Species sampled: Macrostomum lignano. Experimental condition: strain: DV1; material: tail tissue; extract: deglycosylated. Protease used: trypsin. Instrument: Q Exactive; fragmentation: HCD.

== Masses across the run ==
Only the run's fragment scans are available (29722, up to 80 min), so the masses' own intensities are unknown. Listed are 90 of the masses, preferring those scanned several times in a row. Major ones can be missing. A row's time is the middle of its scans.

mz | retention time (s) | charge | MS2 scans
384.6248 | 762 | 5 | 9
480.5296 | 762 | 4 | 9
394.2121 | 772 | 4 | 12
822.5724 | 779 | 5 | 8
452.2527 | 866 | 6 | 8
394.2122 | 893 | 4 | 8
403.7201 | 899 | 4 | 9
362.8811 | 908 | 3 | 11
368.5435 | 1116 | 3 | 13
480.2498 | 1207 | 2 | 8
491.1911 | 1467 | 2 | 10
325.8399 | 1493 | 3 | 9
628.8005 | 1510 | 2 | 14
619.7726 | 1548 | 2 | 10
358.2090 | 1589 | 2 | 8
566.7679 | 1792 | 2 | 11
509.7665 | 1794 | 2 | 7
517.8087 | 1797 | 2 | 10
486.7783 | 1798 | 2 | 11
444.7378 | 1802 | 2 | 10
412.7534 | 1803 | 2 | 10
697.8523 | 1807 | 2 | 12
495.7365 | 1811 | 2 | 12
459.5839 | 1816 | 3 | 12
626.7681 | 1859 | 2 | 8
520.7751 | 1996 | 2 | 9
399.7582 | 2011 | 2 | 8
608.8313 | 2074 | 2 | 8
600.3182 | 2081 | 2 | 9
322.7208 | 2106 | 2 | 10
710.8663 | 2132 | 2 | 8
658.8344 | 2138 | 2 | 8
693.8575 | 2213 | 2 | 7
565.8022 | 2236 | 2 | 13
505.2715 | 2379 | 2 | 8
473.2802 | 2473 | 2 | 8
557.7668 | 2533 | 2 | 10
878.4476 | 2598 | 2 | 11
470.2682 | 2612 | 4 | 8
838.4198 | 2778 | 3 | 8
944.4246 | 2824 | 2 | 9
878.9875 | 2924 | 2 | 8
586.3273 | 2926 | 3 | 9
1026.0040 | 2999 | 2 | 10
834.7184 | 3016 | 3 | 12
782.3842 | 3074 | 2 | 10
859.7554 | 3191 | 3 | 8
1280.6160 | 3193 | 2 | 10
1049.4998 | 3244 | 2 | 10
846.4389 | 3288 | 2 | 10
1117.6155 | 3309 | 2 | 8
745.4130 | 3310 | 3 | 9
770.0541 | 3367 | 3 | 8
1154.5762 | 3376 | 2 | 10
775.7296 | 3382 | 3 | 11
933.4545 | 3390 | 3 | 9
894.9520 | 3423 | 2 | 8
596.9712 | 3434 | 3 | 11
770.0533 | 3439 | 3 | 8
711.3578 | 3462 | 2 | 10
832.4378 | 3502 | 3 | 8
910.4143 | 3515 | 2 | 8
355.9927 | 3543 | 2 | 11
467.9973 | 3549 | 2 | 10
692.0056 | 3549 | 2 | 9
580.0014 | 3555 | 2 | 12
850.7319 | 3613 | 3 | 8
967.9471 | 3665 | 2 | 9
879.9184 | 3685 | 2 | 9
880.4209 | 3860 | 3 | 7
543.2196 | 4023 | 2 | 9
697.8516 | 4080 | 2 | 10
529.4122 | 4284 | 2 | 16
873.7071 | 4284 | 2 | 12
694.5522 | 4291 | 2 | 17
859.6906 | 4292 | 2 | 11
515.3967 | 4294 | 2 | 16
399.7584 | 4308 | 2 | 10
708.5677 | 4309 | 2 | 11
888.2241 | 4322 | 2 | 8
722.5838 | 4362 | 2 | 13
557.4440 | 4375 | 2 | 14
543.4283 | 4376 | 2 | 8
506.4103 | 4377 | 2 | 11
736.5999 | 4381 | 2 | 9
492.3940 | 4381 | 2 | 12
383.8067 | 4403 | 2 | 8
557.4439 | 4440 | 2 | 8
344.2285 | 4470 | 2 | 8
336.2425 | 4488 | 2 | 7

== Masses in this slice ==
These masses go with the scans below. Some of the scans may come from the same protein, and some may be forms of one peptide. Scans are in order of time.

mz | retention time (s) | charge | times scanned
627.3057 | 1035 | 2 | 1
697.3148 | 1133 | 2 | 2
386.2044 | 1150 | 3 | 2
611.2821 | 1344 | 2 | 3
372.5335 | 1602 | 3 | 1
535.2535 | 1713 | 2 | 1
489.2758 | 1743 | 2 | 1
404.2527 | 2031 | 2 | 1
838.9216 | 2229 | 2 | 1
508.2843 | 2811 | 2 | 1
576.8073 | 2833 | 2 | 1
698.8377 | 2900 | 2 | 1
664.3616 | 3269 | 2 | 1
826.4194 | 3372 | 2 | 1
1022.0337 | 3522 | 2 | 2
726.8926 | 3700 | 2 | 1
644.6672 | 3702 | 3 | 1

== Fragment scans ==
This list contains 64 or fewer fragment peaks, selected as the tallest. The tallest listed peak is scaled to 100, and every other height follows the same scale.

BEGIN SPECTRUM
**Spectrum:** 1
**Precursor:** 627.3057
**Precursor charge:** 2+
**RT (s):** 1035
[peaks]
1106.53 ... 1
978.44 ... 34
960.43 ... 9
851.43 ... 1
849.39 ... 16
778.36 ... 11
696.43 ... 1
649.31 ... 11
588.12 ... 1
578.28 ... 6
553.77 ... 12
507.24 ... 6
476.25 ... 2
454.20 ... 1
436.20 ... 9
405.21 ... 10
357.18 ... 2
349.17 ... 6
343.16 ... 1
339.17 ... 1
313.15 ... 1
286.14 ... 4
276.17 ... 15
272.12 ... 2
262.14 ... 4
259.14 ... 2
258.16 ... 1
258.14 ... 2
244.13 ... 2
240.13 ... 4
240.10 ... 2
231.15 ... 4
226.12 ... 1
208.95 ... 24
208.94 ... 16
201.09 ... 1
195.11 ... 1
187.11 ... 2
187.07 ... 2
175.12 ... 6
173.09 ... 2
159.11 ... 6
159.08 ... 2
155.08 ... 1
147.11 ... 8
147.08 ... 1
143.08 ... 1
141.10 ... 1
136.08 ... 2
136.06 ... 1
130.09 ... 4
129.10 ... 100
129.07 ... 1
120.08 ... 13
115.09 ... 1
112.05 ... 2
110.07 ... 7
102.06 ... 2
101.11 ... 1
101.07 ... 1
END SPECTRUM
What each peak is:
ion	m/z
y1-H2O	129.10
y10	978.44
y9	849.39
b2	276.17
imm. F	120.08
y11++	553.77
y7	649.31
y8	778.36
b3	405.21
y4	436.20
y10-H2O	960.43
y1	147.11
y6	578.28
y5	507.24
y3	349.17
y1-NH3	130.09
KE-H2O internal	240.13
y2	262.14
imm. E	102.06
y2-H2O	244.13
EA-CO internal	173.09
AS internal	159.08
b2-NH3	259.14
AEA internal	272.12
b4	476.25
KE internal	258.14
y11	1106.53
AEAA internal	343.16
EA internal	201.09
AA-CO internal	115.09
b2-H2O	258.16
AA internal	143.08
imm. K	101.11
Candidate: FKEAEAAASSDK
Probability: 99%
Protein: G_PROTEIN_RECEP_F1_2 domain-containing protein (A0A1I8ISF1)

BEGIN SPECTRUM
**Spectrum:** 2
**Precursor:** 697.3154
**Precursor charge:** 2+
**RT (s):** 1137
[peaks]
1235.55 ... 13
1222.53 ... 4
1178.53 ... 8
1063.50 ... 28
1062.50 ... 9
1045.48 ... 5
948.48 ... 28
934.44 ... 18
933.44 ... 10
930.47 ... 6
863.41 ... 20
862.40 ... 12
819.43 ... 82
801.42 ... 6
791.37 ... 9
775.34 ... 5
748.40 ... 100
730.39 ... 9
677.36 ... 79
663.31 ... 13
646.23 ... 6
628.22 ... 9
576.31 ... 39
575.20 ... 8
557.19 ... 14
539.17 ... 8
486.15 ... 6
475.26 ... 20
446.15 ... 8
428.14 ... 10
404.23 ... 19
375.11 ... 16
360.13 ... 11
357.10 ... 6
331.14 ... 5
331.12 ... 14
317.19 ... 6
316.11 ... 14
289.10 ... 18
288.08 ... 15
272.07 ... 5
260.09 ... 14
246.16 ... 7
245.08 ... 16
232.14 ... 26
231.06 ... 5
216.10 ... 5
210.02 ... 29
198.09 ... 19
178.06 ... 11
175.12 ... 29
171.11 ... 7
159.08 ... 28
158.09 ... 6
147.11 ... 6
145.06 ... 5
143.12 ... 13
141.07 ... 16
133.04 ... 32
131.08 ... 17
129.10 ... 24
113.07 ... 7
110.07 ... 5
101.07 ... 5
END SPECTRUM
What each peak is:
ion	m/z
y8	748.40
y9	819.43
y7	677.36
y6	576.31
y1	175.12
y10	948.48
b2	159.08
y11	1063.50
y5	475.26
b3-H2O	198.09
y4	404.23
a2	131.08
b2-H2O	141.07
SGDD internal	375.11
DE internal	245.08
GDD internal	288.08
b6-H2O	557.19
SGD internal	260.09
b4	331.12
DEA internal	316.11
y13	1235.55
b5-H2O	428.14
b7-H2O	628.22
y8-H2O	730.39
b6	575.20
b5	446.15
y12	1178.53
y2	246.16
y10-H2O	930.47
y3	317.19
y1-NH3	158.09
y9-H2O	801.42
b7	646.23
b3	216.10
DD internal	231.06
SG internal	145.06
Candidate: ASGDDEAATTASAAR
Probability: 99%
Protein: G_PROTEIN_RECEP_F1_2 domain-containing protein (A0A1I8ISF1)

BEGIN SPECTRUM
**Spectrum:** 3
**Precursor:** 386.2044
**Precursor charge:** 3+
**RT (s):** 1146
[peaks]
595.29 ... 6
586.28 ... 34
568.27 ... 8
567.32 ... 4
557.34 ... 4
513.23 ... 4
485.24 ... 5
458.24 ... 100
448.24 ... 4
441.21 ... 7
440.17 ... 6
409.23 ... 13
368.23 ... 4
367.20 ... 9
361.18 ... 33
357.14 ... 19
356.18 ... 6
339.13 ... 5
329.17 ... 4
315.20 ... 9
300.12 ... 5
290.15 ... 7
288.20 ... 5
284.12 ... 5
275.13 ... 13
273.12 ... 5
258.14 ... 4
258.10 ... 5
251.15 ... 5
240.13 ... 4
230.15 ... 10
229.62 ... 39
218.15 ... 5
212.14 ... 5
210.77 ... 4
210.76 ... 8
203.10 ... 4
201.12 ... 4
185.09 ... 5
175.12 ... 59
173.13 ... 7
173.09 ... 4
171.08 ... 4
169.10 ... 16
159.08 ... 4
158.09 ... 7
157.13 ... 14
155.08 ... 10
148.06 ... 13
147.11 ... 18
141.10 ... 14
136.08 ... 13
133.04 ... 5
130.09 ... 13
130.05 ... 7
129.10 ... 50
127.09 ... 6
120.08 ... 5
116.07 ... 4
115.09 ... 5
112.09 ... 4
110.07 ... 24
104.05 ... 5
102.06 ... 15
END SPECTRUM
What each peak is:
ion	m/z
y4	458.24
y1	175.12
y4++	229.62
b6	586.28
y3	361.18
GPSD internal	357.14
PA internal	169.10
PA-CO internal	141.10
b2	230.15
GP internal	155.08
b4-NH3	367.20
b6-H2O	568.27
y4-NH3	441.21
y1-NH3	158.09
y2	290.15
GP-CO internal	127.09
PS internal	185.09
y2-NH3	273.12
PAD internal	284.12
b2-H2O	212.14
PSD internal	300.12
imm. R-NH3	112.09
Candidate: TKGPSDIPADR
Probability: 98%
Protein: PKD_channel domain-containing protein (A0A1I8GLP2)

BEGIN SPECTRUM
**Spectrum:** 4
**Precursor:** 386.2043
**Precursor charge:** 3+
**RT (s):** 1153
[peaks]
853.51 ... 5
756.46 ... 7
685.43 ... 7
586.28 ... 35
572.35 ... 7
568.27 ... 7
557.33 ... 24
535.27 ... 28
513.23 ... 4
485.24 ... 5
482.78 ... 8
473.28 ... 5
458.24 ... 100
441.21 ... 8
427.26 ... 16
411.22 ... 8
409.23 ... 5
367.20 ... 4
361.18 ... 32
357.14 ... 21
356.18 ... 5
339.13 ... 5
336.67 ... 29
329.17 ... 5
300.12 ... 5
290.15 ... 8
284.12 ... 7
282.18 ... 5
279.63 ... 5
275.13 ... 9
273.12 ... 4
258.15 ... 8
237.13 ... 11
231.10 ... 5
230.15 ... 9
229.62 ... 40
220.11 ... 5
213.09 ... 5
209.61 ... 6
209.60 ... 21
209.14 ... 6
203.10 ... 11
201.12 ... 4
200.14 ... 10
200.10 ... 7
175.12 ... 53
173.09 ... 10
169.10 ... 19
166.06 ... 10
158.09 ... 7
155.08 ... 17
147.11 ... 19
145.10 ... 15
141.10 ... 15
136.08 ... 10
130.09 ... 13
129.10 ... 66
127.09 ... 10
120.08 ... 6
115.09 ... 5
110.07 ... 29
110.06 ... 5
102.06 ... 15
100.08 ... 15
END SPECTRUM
Same precursor as scan 3 and at about the same time. Shared peaks include that scan's b2, b6, y1, y2, y3, y4 and y4++.
What each peak is:
ion	m/z
y4	458.24
y1	175.12
y4++	229.62
b6	586.28
y3	361.18
GPSD internal	357.14
b2	230.15
y4-NH3	441.21
y2	290.15
b6-H2O	568.27
PAD internal	284.12
y1-NH3	158.09
IPA internal	282.18
PSD internal	300.12
y2-NH3	273.12
b4-NH3	367.20
Candidate: TKGPSDIPADR
Probability: 98%
Protein: PKD_channel domain-containing protein (A0A1I8GLP2)
Likely co-fragmented peptide: ATEPAKPALEK, charge 3, m/z 385.55; its peaks: y1 147.11, b2 173.09, y5 557.33, y6 685.43, y7 756.46, y8 853.51

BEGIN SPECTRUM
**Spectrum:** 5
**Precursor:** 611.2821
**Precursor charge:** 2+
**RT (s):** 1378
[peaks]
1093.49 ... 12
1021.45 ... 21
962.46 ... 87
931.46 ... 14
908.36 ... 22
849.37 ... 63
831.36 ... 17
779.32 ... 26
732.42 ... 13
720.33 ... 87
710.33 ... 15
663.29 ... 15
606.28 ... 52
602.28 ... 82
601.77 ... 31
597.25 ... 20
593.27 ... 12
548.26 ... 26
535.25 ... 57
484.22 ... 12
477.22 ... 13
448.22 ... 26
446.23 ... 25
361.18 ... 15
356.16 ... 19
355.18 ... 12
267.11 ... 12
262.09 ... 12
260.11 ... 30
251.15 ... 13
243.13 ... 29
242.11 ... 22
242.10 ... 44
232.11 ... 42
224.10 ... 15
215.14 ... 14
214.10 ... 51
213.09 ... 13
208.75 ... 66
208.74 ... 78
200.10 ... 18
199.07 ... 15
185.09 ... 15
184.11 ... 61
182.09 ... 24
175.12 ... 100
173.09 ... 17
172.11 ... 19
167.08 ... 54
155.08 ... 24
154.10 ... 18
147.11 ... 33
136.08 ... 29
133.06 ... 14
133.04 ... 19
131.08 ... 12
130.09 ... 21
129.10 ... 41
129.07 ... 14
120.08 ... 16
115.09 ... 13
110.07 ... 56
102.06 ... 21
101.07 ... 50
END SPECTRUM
What each peak is:
ion	m/z
y1	175.12
y9	962.46
y7	720.33
precursor-H2O++	602.28
y8	849.37
y5	535.25
y6	606.28
a1	101.07
b2-H2O	242.10
a2	232.11
b2	260.11
LE internal	243.13
y4	448.22
imm. E	102.06
b3-NH3	356.16
y8-H2O	831.36
y3	361.18
LE-CO internal	215.14
y10	1093.49
b4-H2O	484.22
b3-H2O	355.18
Candidate: QMLENASSADR
Probability: 99%
Protein: BRO1 domain-containing protein (BOX15_Mlig010709g2, A0A267E6Q0)

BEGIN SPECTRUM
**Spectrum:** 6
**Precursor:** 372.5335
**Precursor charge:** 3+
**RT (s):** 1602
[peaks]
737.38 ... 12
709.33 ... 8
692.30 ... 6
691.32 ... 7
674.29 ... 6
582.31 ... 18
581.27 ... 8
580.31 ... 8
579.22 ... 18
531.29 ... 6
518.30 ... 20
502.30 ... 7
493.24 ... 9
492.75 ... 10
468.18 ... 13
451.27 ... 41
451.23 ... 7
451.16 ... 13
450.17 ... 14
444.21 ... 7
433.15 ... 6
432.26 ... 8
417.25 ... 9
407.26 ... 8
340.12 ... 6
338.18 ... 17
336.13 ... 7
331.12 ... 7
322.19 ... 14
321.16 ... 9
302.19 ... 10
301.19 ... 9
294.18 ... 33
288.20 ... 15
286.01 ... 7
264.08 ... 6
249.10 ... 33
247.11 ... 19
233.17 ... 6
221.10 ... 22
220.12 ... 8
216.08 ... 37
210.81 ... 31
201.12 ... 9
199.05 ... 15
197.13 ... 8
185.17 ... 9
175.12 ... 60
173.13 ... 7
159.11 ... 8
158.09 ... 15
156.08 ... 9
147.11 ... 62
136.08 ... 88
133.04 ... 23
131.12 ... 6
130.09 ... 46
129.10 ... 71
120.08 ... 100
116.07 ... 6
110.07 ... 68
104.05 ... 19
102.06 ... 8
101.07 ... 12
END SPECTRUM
What each peak is:
ion	m/z
imm. F	120.08
y1-H2O	129.10
imm. H	110.07
y1	147.11
y1-NH3	130.09
y2	294.18
y4-NH3	518.30
QHSD internal	468.18
imm. Q	101.07
y6	737.38
y8-H2O++	492.75
y8-NH3++	493.24
y3	407.26
b6	709.33
b5	581.27
SDQ internal	331.12
SDQL internal	444.21
b6-H2O	691.32
b6-NH3	692.30
HSD internal	340.12
Candidate: LQHSDQLFK
Probability: 99%
Protein: BRO1 domain-containing protein (BOX15_Mlig010709g2, A0A267E6Q0)

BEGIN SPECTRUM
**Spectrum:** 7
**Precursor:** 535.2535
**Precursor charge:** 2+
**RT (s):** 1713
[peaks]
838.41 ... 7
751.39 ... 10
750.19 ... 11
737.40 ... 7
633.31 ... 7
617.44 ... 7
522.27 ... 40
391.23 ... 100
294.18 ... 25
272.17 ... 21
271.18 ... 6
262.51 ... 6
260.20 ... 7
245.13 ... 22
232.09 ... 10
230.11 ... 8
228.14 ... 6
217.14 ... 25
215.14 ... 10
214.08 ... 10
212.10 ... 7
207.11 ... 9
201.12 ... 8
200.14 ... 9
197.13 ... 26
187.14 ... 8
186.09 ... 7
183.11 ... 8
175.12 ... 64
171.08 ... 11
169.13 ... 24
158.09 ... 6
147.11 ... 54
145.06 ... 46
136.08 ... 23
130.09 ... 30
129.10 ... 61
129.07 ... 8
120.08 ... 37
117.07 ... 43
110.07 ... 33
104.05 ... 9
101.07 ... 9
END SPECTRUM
What each peak is:
ion	m/z
y3	391.23
y1-H2O	129.10
y1	147.11
b2	145.06
a2	117.07
y4	522.27
imm. F	120.08
y1-NH3	130.09
y2	294.18
PF-CO internal	217.14
PF internal	245.13
y6	751.39
b3-H2O	214.08
b3	232.09
imm. M	104.05
imm. Q	101.07
TQ internal	230.11
y7	838.41
y5-NH3	633.31
TQ-H2O internal	212.10
Candidate: SGSSTQMPFK
Probability: 99%
Protein: BRO1 domain-containing protein (BOX15_Mlig010709g2, A0A267E6Q0)

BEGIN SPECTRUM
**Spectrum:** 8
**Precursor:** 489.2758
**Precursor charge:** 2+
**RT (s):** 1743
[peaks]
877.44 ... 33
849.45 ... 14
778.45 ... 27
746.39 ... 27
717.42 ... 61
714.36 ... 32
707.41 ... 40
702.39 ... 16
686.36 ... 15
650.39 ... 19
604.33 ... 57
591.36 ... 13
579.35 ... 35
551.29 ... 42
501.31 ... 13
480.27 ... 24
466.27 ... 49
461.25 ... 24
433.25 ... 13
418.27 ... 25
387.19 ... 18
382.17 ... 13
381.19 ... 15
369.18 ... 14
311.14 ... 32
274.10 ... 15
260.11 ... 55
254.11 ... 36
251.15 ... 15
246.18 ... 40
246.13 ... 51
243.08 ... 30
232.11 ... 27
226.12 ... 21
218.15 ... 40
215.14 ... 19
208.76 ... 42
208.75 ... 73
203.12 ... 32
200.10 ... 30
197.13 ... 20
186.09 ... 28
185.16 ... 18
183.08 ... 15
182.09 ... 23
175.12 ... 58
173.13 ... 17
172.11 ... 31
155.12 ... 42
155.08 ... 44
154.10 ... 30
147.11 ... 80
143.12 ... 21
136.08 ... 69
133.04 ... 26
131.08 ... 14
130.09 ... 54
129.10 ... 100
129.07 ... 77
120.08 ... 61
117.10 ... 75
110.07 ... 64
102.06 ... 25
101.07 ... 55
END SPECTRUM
What each peak is:
ion	m/z
y1-H2O	129.10
y1	147.11
imm. Y	136.08
a1	101.07
y1-NH3	130.09
y4	466.27
b7-H2O	551.29
y2	246.18
y7	707.41
b3-NH3	254.11
y5	579.35
b4-NH3	311.14
b8-H2O	714.36
a2	172.11
b2	200.10
y8	778.45
precursor-H2O++	480.27
b2-H2O	182.09
y6	650.39
b2-NH3	183.08
b5-H2O	381.19
b5-NH3	382.17
Candidate: QAAGALGYVK
Probability: 99%
Protein: BRO1 domain-containing protein (BOX15_Mlig010709g2, A0A267E6Q0)

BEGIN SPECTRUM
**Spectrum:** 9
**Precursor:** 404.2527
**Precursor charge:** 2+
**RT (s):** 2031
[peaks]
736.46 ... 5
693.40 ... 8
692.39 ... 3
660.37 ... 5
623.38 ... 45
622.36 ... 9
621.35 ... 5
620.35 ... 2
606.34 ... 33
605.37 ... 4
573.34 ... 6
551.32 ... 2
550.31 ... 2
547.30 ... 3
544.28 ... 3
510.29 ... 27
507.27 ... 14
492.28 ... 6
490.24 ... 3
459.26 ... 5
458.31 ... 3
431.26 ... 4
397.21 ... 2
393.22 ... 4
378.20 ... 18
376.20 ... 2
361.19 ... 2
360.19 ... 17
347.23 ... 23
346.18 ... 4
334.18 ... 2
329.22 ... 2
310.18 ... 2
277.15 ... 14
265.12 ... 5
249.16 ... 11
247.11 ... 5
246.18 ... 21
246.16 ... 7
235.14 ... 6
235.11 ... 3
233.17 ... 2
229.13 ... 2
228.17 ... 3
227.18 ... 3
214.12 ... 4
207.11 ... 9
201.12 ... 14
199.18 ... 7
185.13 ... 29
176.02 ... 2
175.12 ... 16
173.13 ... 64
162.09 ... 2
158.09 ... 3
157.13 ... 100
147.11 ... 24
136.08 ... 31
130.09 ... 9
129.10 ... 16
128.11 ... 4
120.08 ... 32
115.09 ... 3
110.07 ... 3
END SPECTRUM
What each peak is:
ion	m/z
a2	157.13
TV-CO internal	173.13
y5	623.38
imm. Y	136.08
b2	185.13
y4	510.29
y1	147.11
y3	347.23
y2	246.18
LYT internal	378.20
LYT-H2O internal	360.19
y1-H2O	129.10
LY internal	277.15
TV internal	201.12
LY-CO internal	249.16
y1-NH3	130.09
LL-CO internal	199.18
y4-H2O	492.28
YT-H2O internal	247.11
YT internal	265.12
y6	736.46
y5-H2O	605.37
y2-H2O	228.17
LL internal	227.18
y3-H2O	329.22
Candidate: ALLYTVK
Probability: 99%
Protein: PKD_channel domain-containing protein (A0A1I8GLP2)

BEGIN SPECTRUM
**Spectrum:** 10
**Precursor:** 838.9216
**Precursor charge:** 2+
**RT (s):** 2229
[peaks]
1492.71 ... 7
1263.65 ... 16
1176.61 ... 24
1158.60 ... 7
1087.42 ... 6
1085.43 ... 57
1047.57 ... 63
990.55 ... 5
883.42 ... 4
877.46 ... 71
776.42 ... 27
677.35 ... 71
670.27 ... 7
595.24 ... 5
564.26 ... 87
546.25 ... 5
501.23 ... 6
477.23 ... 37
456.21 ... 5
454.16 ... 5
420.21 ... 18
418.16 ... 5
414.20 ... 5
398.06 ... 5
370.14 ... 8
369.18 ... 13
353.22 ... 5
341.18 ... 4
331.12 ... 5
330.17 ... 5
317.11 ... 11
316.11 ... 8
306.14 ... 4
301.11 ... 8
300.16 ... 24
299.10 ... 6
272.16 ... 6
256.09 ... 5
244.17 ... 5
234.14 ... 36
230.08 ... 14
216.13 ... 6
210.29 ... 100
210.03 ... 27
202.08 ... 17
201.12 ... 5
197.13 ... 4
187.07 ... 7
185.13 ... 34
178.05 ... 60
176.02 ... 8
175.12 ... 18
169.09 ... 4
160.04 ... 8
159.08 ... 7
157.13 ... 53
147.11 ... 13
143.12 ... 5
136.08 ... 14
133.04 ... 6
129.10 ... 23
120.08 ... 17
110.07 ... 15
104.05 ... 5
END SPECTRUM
What each peak is:
ion	m/z
y6	564.26
y9	877.46
y7	677.35
y11	1047.57
a2	157.13
y5	477.23
y2	234.14
b2	185.13
y8	776.42
b3	300.16
y12	1176.61
y1-H2O	129.10
y4	420.21
NS internal	202.08
y13	1263.65
DN internal	230.08
y1	147.11
DNS internal	317.11
ADN internal	301.11
AD internal	187.07
y15	1492.71
y12-H2O	1158.60
AD-CO internal	159.08
b7-NH3	670.27
a3	272.16
b5	501.23
y2-H2O	216.13
DNS-H2O internal	299.10
b4	414.20
NSE internal	331.12
TV internal	201.12
y10	990.55
y6-H2O	546.25
b9-H2O	883.42
Candidate: IADNSEGLTVLSGGESK
Probability: 99%
Protein: BRO1 domain-containing protein (BOX15_Mlig010709g2, A0A267E6Q0)

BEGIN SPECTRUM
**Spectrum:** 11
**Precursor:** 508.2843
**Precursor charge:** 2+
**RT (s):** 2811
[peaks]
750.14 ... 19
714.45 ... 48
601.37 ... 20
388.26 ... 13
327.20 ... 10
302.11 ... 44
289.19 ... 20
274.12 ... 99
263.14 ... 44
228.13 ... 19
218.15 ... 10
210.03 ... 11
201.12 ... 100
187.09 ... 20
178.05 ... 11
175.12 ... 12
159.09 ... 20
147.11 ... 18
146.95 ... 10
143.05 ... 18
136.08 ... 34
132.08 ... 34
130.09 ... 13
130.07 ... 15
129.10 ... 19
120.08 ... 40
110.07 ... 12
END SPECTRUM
What each peak is:
ion	m/z
y2-NH3	201.12
a2	274.12
y7	714.45
b2	302.11
imm. W	159.09
y6	601.37
y3	289.19
y1-H2O	129.10
LN internal	228.13
y1	147.11
y4	388.26
y1-NH3	130.09
y2	218.15
LNV internal	327.20
Candidate: DWLNVVAAK
Probability: 99%
Protein: BRO1 domain-containing protein (BOX15_Mlig010709g2, A0A267E6Q0)

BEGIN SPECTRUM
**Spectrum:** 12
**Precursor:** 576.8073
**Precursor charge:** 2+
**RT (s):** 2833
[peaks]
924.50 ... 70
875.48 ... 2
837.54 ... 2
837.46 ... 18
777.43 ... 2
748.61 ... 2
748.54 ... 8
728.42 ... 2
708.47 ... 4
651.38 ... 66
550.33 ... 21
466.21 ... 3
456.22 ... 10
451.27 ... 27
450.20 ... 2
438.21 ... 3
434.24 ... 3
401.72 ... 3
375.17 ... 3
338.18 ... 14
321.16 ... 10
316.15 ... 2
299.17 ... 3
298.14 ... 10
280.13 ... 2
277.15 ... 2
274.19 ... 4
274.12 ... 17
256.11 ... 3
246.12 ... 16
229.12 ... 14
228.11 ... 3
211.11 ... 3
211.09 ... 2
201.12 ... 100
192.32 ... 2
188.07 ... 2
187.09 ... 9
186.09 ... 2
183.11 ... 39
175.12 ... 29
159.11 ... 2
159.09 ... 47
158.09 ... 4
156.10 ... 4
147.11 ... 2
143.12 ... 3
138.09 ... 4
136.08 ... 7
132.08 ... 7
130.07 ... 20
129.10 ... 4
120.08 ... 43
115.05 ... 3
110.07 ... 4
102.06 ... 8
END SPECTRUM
What each peak is:
ion	m/z
a2	201.12
y7	924.50
y5	651.38
imm. W	159.09
y1	175.12
y3	451.27
y4	550.33
y6	837.46
SW internal	274.12
SW-CO internal	246.12
y2	338.18
b2	229.12
b3-H2O	298.14
y2-NH3	321.16
a1	102.06
imm. Y	136.08
y1-NH3	158.09
b2-H2O	211.11
SW-H2O internal	256.11
y3-NH3	434.24
SWT internal	375.17
LY internal	277.15
b3	316.15
Candidate: EVSWTVLYR
Probability: 99%
Protein: Large ribosomal subunit protein eL24 (BOX15_Mlig034119g1, A0A267EZK0)

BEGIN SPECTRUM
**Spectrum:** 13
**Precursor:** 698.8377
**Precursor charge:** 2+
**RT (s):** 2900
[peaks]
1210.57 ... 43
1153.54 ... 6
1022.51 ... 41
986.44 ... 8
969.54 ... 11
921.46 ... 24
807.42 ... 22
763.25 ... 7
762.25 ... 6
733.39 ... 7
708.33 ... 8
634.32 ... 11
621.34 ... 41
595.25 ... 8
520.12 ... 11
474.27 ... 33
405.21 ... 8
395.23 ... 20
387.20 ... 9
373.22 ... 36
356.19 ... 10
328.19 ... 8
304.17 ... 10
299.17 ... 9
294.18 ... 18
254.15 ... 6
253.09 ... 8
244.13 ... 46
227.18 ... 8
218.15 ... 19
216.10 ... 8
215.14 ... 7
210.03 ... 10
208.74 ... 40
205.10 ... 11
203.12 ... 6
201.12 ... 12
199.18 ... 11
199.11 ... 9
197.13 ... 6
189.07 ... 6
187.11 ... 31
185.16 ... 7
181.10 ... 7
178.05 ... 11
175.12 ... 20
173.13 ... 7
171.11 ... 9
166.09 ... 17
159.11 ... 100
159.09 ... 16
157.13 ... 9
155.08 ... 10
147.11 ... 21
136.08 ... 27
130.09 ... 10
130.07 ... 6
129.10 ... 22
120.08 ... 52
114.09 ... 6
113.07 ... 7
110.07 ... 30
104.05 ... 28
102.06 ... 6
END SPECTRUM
What each peak is:
ion	m/z
a2	159.11
imm. F	120.08
b3	244.13
y10	1210.57
y5	621.34
y8	1022.51
y3	373.22
y4	474.27
b2	187.11
imm. M	104.05
y7	921.46
y6	807.42
y1	175.12
imm. W	159.09
y3-NH3	356.19
TP internal	199.11
TP-CO internal	171.11
TN internal	216.10
TP-H2O internal	181.10
y9	1153.54
GM internal	189.07
Candidate: SVGMTNWFTPTR
Probability: 99%
Protein: PKD_channel domain-containing protein (A0A1I8GLP2)

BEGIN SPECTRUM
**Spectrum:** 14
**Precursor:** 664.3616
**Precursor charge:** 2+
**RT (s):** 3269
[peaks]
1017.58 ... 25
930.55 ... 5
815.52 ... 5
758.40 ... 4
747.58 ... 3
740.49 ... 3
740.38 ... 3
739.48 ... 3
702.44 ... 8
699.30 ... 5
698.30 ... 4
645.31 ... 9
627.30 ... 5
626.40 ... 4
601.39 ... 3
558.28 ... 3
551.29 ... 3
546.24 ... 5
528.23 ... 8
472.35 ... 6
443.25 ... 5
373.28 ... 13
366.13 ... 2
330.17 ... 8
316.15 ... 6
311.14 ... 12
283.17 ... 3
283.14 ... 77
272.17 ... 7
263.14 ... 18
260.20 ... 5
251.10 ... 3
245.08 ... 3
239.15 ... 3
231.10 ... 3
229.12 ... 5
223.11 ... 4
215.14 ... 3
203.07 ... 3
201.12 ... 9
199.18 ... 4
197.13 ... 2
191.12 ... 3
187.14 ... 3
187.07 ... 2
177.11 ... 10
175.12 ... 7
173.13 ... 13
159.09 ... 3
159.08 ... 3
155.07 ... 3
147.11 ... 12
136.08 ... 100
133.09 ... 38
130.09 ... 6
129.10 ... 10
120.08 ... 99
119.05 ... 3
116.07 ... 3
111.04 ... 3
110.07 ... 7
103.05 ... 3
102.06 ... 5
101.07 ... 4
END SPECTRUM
What each peak is:
ion	m/z
imm. Y	136.08
imm. F	120.08
a2	283.14
y9	1017.58
y3	373.28
b2	311.14
y1	147.11
y1-H2O	129.10
DL-CO internal	201.12
DLT internal	330.17
y6	702.44
SDL internal	316.15
y4	472.35
y1-NH3	130.09
y2	260.20
imm. E	102.06
y8	930.55
y7	815.52
DL internal	229.12
LTEV internal	443.25
YS-CO internal	223.11
LT internal	215.14
SD internal	203.07
y5	601.39
TE internal	231.10
YS internal	251.10
LT-CO internal	187.14
LT-H2O internal	197.13
YSD internal	366.13
Candidate: FYSDLTEVLLK
Probability: 99%
Protein: BRO1 domain-containing protein (BOX15_Mlig010709g2, A0A267E6Q0)

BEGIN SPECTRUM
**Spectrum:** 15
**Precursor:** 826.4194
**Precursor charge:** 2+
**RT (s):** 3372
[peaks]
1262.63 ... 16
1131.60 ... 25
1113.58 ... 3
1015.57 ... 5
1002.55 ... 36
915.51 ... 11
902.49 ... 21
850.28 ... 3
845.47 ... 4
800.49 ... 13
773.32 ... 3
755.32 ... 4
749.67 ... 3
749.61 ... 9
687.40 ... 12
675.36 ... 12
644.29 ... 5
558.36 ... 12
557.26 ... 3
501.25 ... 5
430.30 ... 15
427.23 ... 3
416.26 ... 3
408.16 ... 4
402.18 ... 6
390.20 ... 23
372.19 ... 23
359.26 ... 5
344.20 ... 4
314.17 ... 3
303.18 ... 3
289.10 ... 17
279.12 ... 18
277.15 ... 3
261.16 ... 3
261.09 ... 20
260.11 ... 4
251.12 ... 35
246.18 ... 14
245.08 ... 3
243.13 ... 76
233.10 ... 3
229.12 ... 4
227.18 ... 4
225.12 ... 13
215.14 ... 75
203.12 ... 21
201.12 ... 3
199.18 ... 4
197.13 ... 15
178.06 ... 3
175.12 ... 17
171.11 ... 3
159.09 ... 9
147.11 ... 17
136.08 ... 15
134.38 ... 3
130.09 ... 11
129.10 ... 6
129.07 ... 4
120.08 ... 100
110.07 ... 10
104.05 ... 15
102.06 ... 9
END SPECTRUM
What each peak is:
ion	m/z
imm. F	120.08
b2	243.13
a2	215.14
y9	1002.55
FM-CO internal	251.12
y10	1131.60
b3-H2O	372.19
b3	390.20
ME internal	261.09
FM internal	279.12
y1	147.11
y11	1262.63
y4	430.30
imm. M	104.05
y2	246.18
y7	800.49
b2-H2O	225.12
y5	558.36
y6	687.40
y8	915.51
y1-NH3	130.09
a1	102.06
y1-H2O	129.10
y3	359.26
FME internal	408.16
DL internal	229.12
LF internal	261.16
y10-H2O	1113.58
DL-CO internal	201.12
ME-CO internal	233.10
Candidate: ELFMESDLEQALVK
Probability: 99%
Protein: G_PROTEIN_RECEP_F1_2 domain-containing protein (A0A1I8ISF1)

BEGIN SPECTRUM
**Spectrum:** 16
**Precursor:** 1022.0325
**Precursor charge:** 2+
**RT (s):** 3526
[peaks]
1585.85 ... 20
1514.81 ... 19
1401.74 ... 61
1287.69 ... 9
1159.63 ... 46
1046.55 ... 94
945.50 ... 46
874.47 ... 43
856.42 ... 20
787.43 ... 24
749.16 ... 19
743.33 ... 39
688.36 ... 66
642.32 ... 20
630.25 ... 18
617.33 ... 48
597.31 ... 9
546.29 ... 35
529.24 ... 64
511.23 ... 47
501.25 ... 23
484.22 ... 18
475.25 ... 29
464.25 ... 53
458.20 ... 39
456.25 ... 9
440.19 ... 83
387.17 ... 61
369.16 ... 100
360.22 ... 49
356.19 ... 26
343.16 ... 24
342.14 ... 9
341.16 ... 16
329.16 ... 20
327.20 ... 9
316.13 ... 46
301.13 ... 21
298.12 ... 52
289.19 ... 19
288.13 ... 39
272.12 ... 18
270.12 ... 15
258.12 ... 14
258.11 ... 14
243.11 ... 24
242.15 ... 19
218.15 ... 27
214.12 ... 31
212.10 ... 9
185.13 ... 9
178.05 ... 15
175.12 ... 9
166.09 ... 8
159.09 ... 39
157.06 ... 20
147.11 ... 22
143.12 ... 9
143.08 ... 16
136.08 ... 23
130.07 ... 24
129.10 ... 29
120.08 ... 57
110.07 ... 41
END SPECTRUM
What each peak is:
ion	m/z
b3-H2O	369.16
y12	1046.55
b4-H2O	440.19
y8	688.36
b5	529.24
b3	387.17
y15	1401.74
y11-H2O++	464.25
b2-H2O	298.12
y4	360.22
y7	617.33
b5-H2O	511.23
b2	316.13
y13	1159.63
y11	945.50
y10	874.47
b4	458.20
imm. W	159.09
a2	288.13
y6	546.29
AAA internal	214.12
y1-H2O	129.10
y5	475.25
y2	218.15
INQ internal	356.19
y9	787.43
NQ internal	243.11
a5	501.25
y1	147.11
WAA internal	329.16
y17	1585.85
b6	642.32
y16	1514.81
QL internal	242.15
y3	289.19
AA internal	143.08
AAD internal	258.11
WA internal	258.12
AI internal	185.13
y14	1287.69
AAAI internal	327.20
Candidate: EWAAAINQLTASVAAADAAAK
Probability: 99%
Protein: G_PROTEIN_RECEP_F1_2 domain-containing protein (A0A1I8ISF1)

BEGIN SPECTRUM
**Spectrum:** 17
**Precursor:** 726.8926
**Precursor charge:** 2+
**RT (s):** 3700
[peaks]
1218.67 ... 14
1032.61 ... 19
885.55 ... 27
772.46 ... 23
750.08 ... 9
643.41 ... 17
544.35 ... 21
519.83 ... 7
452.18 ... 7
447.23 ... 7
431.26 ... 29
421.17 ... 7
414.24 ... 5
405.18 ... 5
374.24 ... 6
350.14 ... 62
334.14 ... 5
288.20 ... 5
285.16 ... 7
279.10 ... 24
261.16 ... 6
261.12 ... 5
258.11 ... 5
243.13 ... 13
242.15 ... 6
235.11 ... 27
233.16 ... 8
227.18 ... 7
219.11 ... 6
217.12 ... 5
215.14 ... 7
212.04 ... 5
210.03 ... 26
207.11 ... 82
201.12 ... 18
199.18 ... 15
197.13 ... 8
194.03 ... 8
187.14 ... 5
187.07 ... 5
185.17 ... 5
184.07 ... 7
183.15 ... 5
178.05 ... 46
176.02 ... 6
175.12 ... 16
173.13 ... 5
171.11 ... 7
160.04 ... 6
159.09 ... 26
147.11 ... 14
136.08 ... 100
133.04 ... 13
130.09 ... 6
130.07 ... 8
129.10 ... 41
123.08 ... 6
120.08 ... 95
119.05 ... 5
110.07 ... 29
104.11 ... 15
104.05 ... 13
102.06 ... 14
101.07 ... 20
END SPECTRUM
What each peak is:
ion	m/z
imm. Y	136.08
imm. F	120.08
a2	207.11
b3	350.14
y1-H2O	129.10
y4	431.26
y8	885.55
b2	235.11
YD internal	279.10
y7	772.46
y5	544.35
y9	1032.61
y6	643.41
imm. E	102.06
y1	147.11
y11	1218.67
IE internal	243.13
FI-CO internal	233.16
DAFI internal	447.23
LG internal	171.11
IE-CO internal	215.14
LGN internal	285.16
b4	421.17
y1-NH3	130.09
AF internal	219.11
y3	374.24
FI internal	261.16
DA internal	187.07
DAF internal	334.14
y4-NH3	414.24
Candidate: AYDAFIEVLGNLK
Probability: 99%
Protein: BRO1 domain-containing protein (BOX15_Mlig010709g2, A0A267E6Q0)

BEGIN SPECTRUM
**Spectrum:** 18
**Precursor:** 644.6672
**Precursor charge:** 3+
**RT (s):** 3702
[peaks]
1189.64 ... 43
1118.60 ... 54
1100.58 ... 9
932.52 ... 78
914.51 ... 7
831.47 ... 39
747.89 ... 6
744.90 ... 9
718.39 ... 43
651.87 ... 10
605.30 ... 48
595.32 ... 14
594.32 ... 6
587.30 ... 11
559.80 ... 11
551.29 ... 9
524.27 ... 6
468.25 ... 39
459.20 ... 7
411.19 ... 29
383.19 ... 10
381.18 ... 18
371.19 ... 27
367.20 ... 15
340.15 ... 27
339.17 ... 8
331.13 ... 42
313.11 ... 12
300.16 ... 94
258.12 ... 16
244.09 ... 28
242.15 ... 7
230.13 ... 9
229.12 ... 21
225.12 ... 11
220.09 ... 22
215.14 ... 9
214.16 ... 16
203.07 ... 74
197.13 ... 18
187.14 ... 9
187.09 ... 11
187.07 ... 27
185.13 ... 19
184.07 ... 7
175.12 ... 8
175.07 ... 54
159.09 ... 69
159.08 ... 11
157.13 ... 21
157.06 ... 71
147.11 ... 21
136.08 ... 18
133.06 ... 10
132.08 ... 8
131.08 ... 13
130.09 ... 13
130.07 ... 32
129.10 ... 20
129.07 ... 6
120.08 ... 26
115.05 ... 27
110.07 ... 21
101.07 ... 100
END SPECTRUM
What each peak is:
ion	m/z
imm. Q	101.07
LDA internal	300.16
y8	932.52
b2	203.07
imm. W	159.09
y9	1118.60
a2	175.07
y5	605.30
y6	718.39
y10	1189.64
b3	331.13
y4	468.25
y7	831.47
DQ internal	244.09
DA internal	187.07
DALA internal	371.19
imm. H	110.07
LD internal	229.12
AL-CO internal	157.13
y1	147.11
y1-H2O	129.10
AL internal	185.13
TL-H2O internal	197.13
imm. Y	136.08
AW internal	258.12
QL-CO internal	214.16
y3	367.20
y10++	595.32
TG-CO internal	131.08
y1-NH3	130.09
b3-H2O	313.11
TG internal	159.08
y9++	559.80
y5-H2O	587.30
y11++	651.87
TL internal	215.14
y9-NH3++	551.29
AW-CO internal	230.13
y13++	744.90
y9-H2O	1100.58
TL-CO internal	187.14
QL internal	242.15
y8-H2O	914.51
HTGY internal	459.20
Candidate: SDQLDALAWTLLHTGYK
Probability: 99%
Protein: PKD_channel domain-containing protein (A0A1I8GLP2)

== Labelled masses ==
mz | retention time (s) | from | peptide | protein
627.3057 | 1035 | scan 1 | FKEAEAAASSDK | G_PROTEIN_RECEP_F1_2 domain-containing protein (A0A1I8ISF1)
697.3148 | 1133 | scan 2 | ASGDDEAATTASAAR | G_PROTEIN_RECEP_F1_2 domain-containing protein (A0A1I8ISF1)
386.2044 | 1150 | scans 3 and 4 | TKGPSDIPADR | PKD_channel domain-containing protein (A0A1I8GLP2)
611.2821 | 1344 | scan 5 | QMLENASSADR | BRO1 domain-containing protein (A0A267E6Q0)
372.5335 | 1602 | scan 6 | LQHSDQLFK | BRO1 domain-containing protein (A0A267E6Q0)
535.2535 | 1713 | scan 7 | SGSSTQMPFK | BRO1 domain-containing protein (A0A267E6Q0)
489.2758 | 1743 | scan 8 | QAAGALGYVK | BRO1 domain-containing protein (A0A267E6Q0)
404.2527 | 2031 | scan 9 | ALLYTVK | PKD_channel domain-containing protein (A0A1I8GLP2)
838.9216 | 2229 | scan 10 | IADNSEGLTVLSGGESK | BRO1 domain-containing protein (A0A267E6Q0)
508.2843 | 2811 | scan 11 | DWLNVVAAK | BRO1 domain-containing protein (A0A267E6Q0)
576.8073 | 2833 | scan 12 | EVSWTVLYR | Large ribosomal subunit protein eL24 (A0A267EZK0)
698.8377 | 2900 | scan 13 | SVGMTNWFTPTR | PKD_channel domain-containing protein (A0A1I8GLP2)
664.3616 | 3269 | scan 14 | FYSDLTEVLLK | BRO1 domain-containing protein (A0A267E6Q0)
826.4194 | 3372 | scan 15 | ELFMESDLEQALVK | G_PROTEIN_RECEP_F1_2 domain-containing protein (A0A1I8ISF1)
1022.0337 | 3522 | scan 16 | EWAAAINQLTASVAAADAAAK | G_PROTEIN_RECEP_F1_2 domain-containing protein (A0A1I8ISF1)
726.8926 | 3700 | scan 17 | AYDAFIEVLGNLK | BRO1 domain-containing protein (A0A267E6Q0)
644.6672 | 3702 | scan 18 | SDQLDALAWTLLHTGYK | PKD_channel domain-containing protein (A0A1I8GLP2)

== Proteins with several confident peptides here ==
- Scans 1, 2, 15 and 16: 4 peptides of G_PROTEIN_RECEP_F1_2 domain-containing protein (A0A1I8ISF1). These scans cover residues 25-50 and 72-107 of its 736 residues.
- Scans 3, 4, 9, 13 and 18: 4 peptides of PKD_channel domain-containing protein (A0A1I8GLP2). These scans cover residues 1460-1466, 1479-1489, 1497-1513 and 1539-1550 of its 1631 residues.
- Scans 5, 6, 7, 8, 10, 11, 14 and 17: 8 peptides of BRO1 domain-containing protein (BOX15_Mlig010709g2, A0A267E6Q0). These scans cover residues 204-213, 292-300, 329-337, 343-352, 551-561, 567-583, 719-731 and 736-746 of its 906 residues.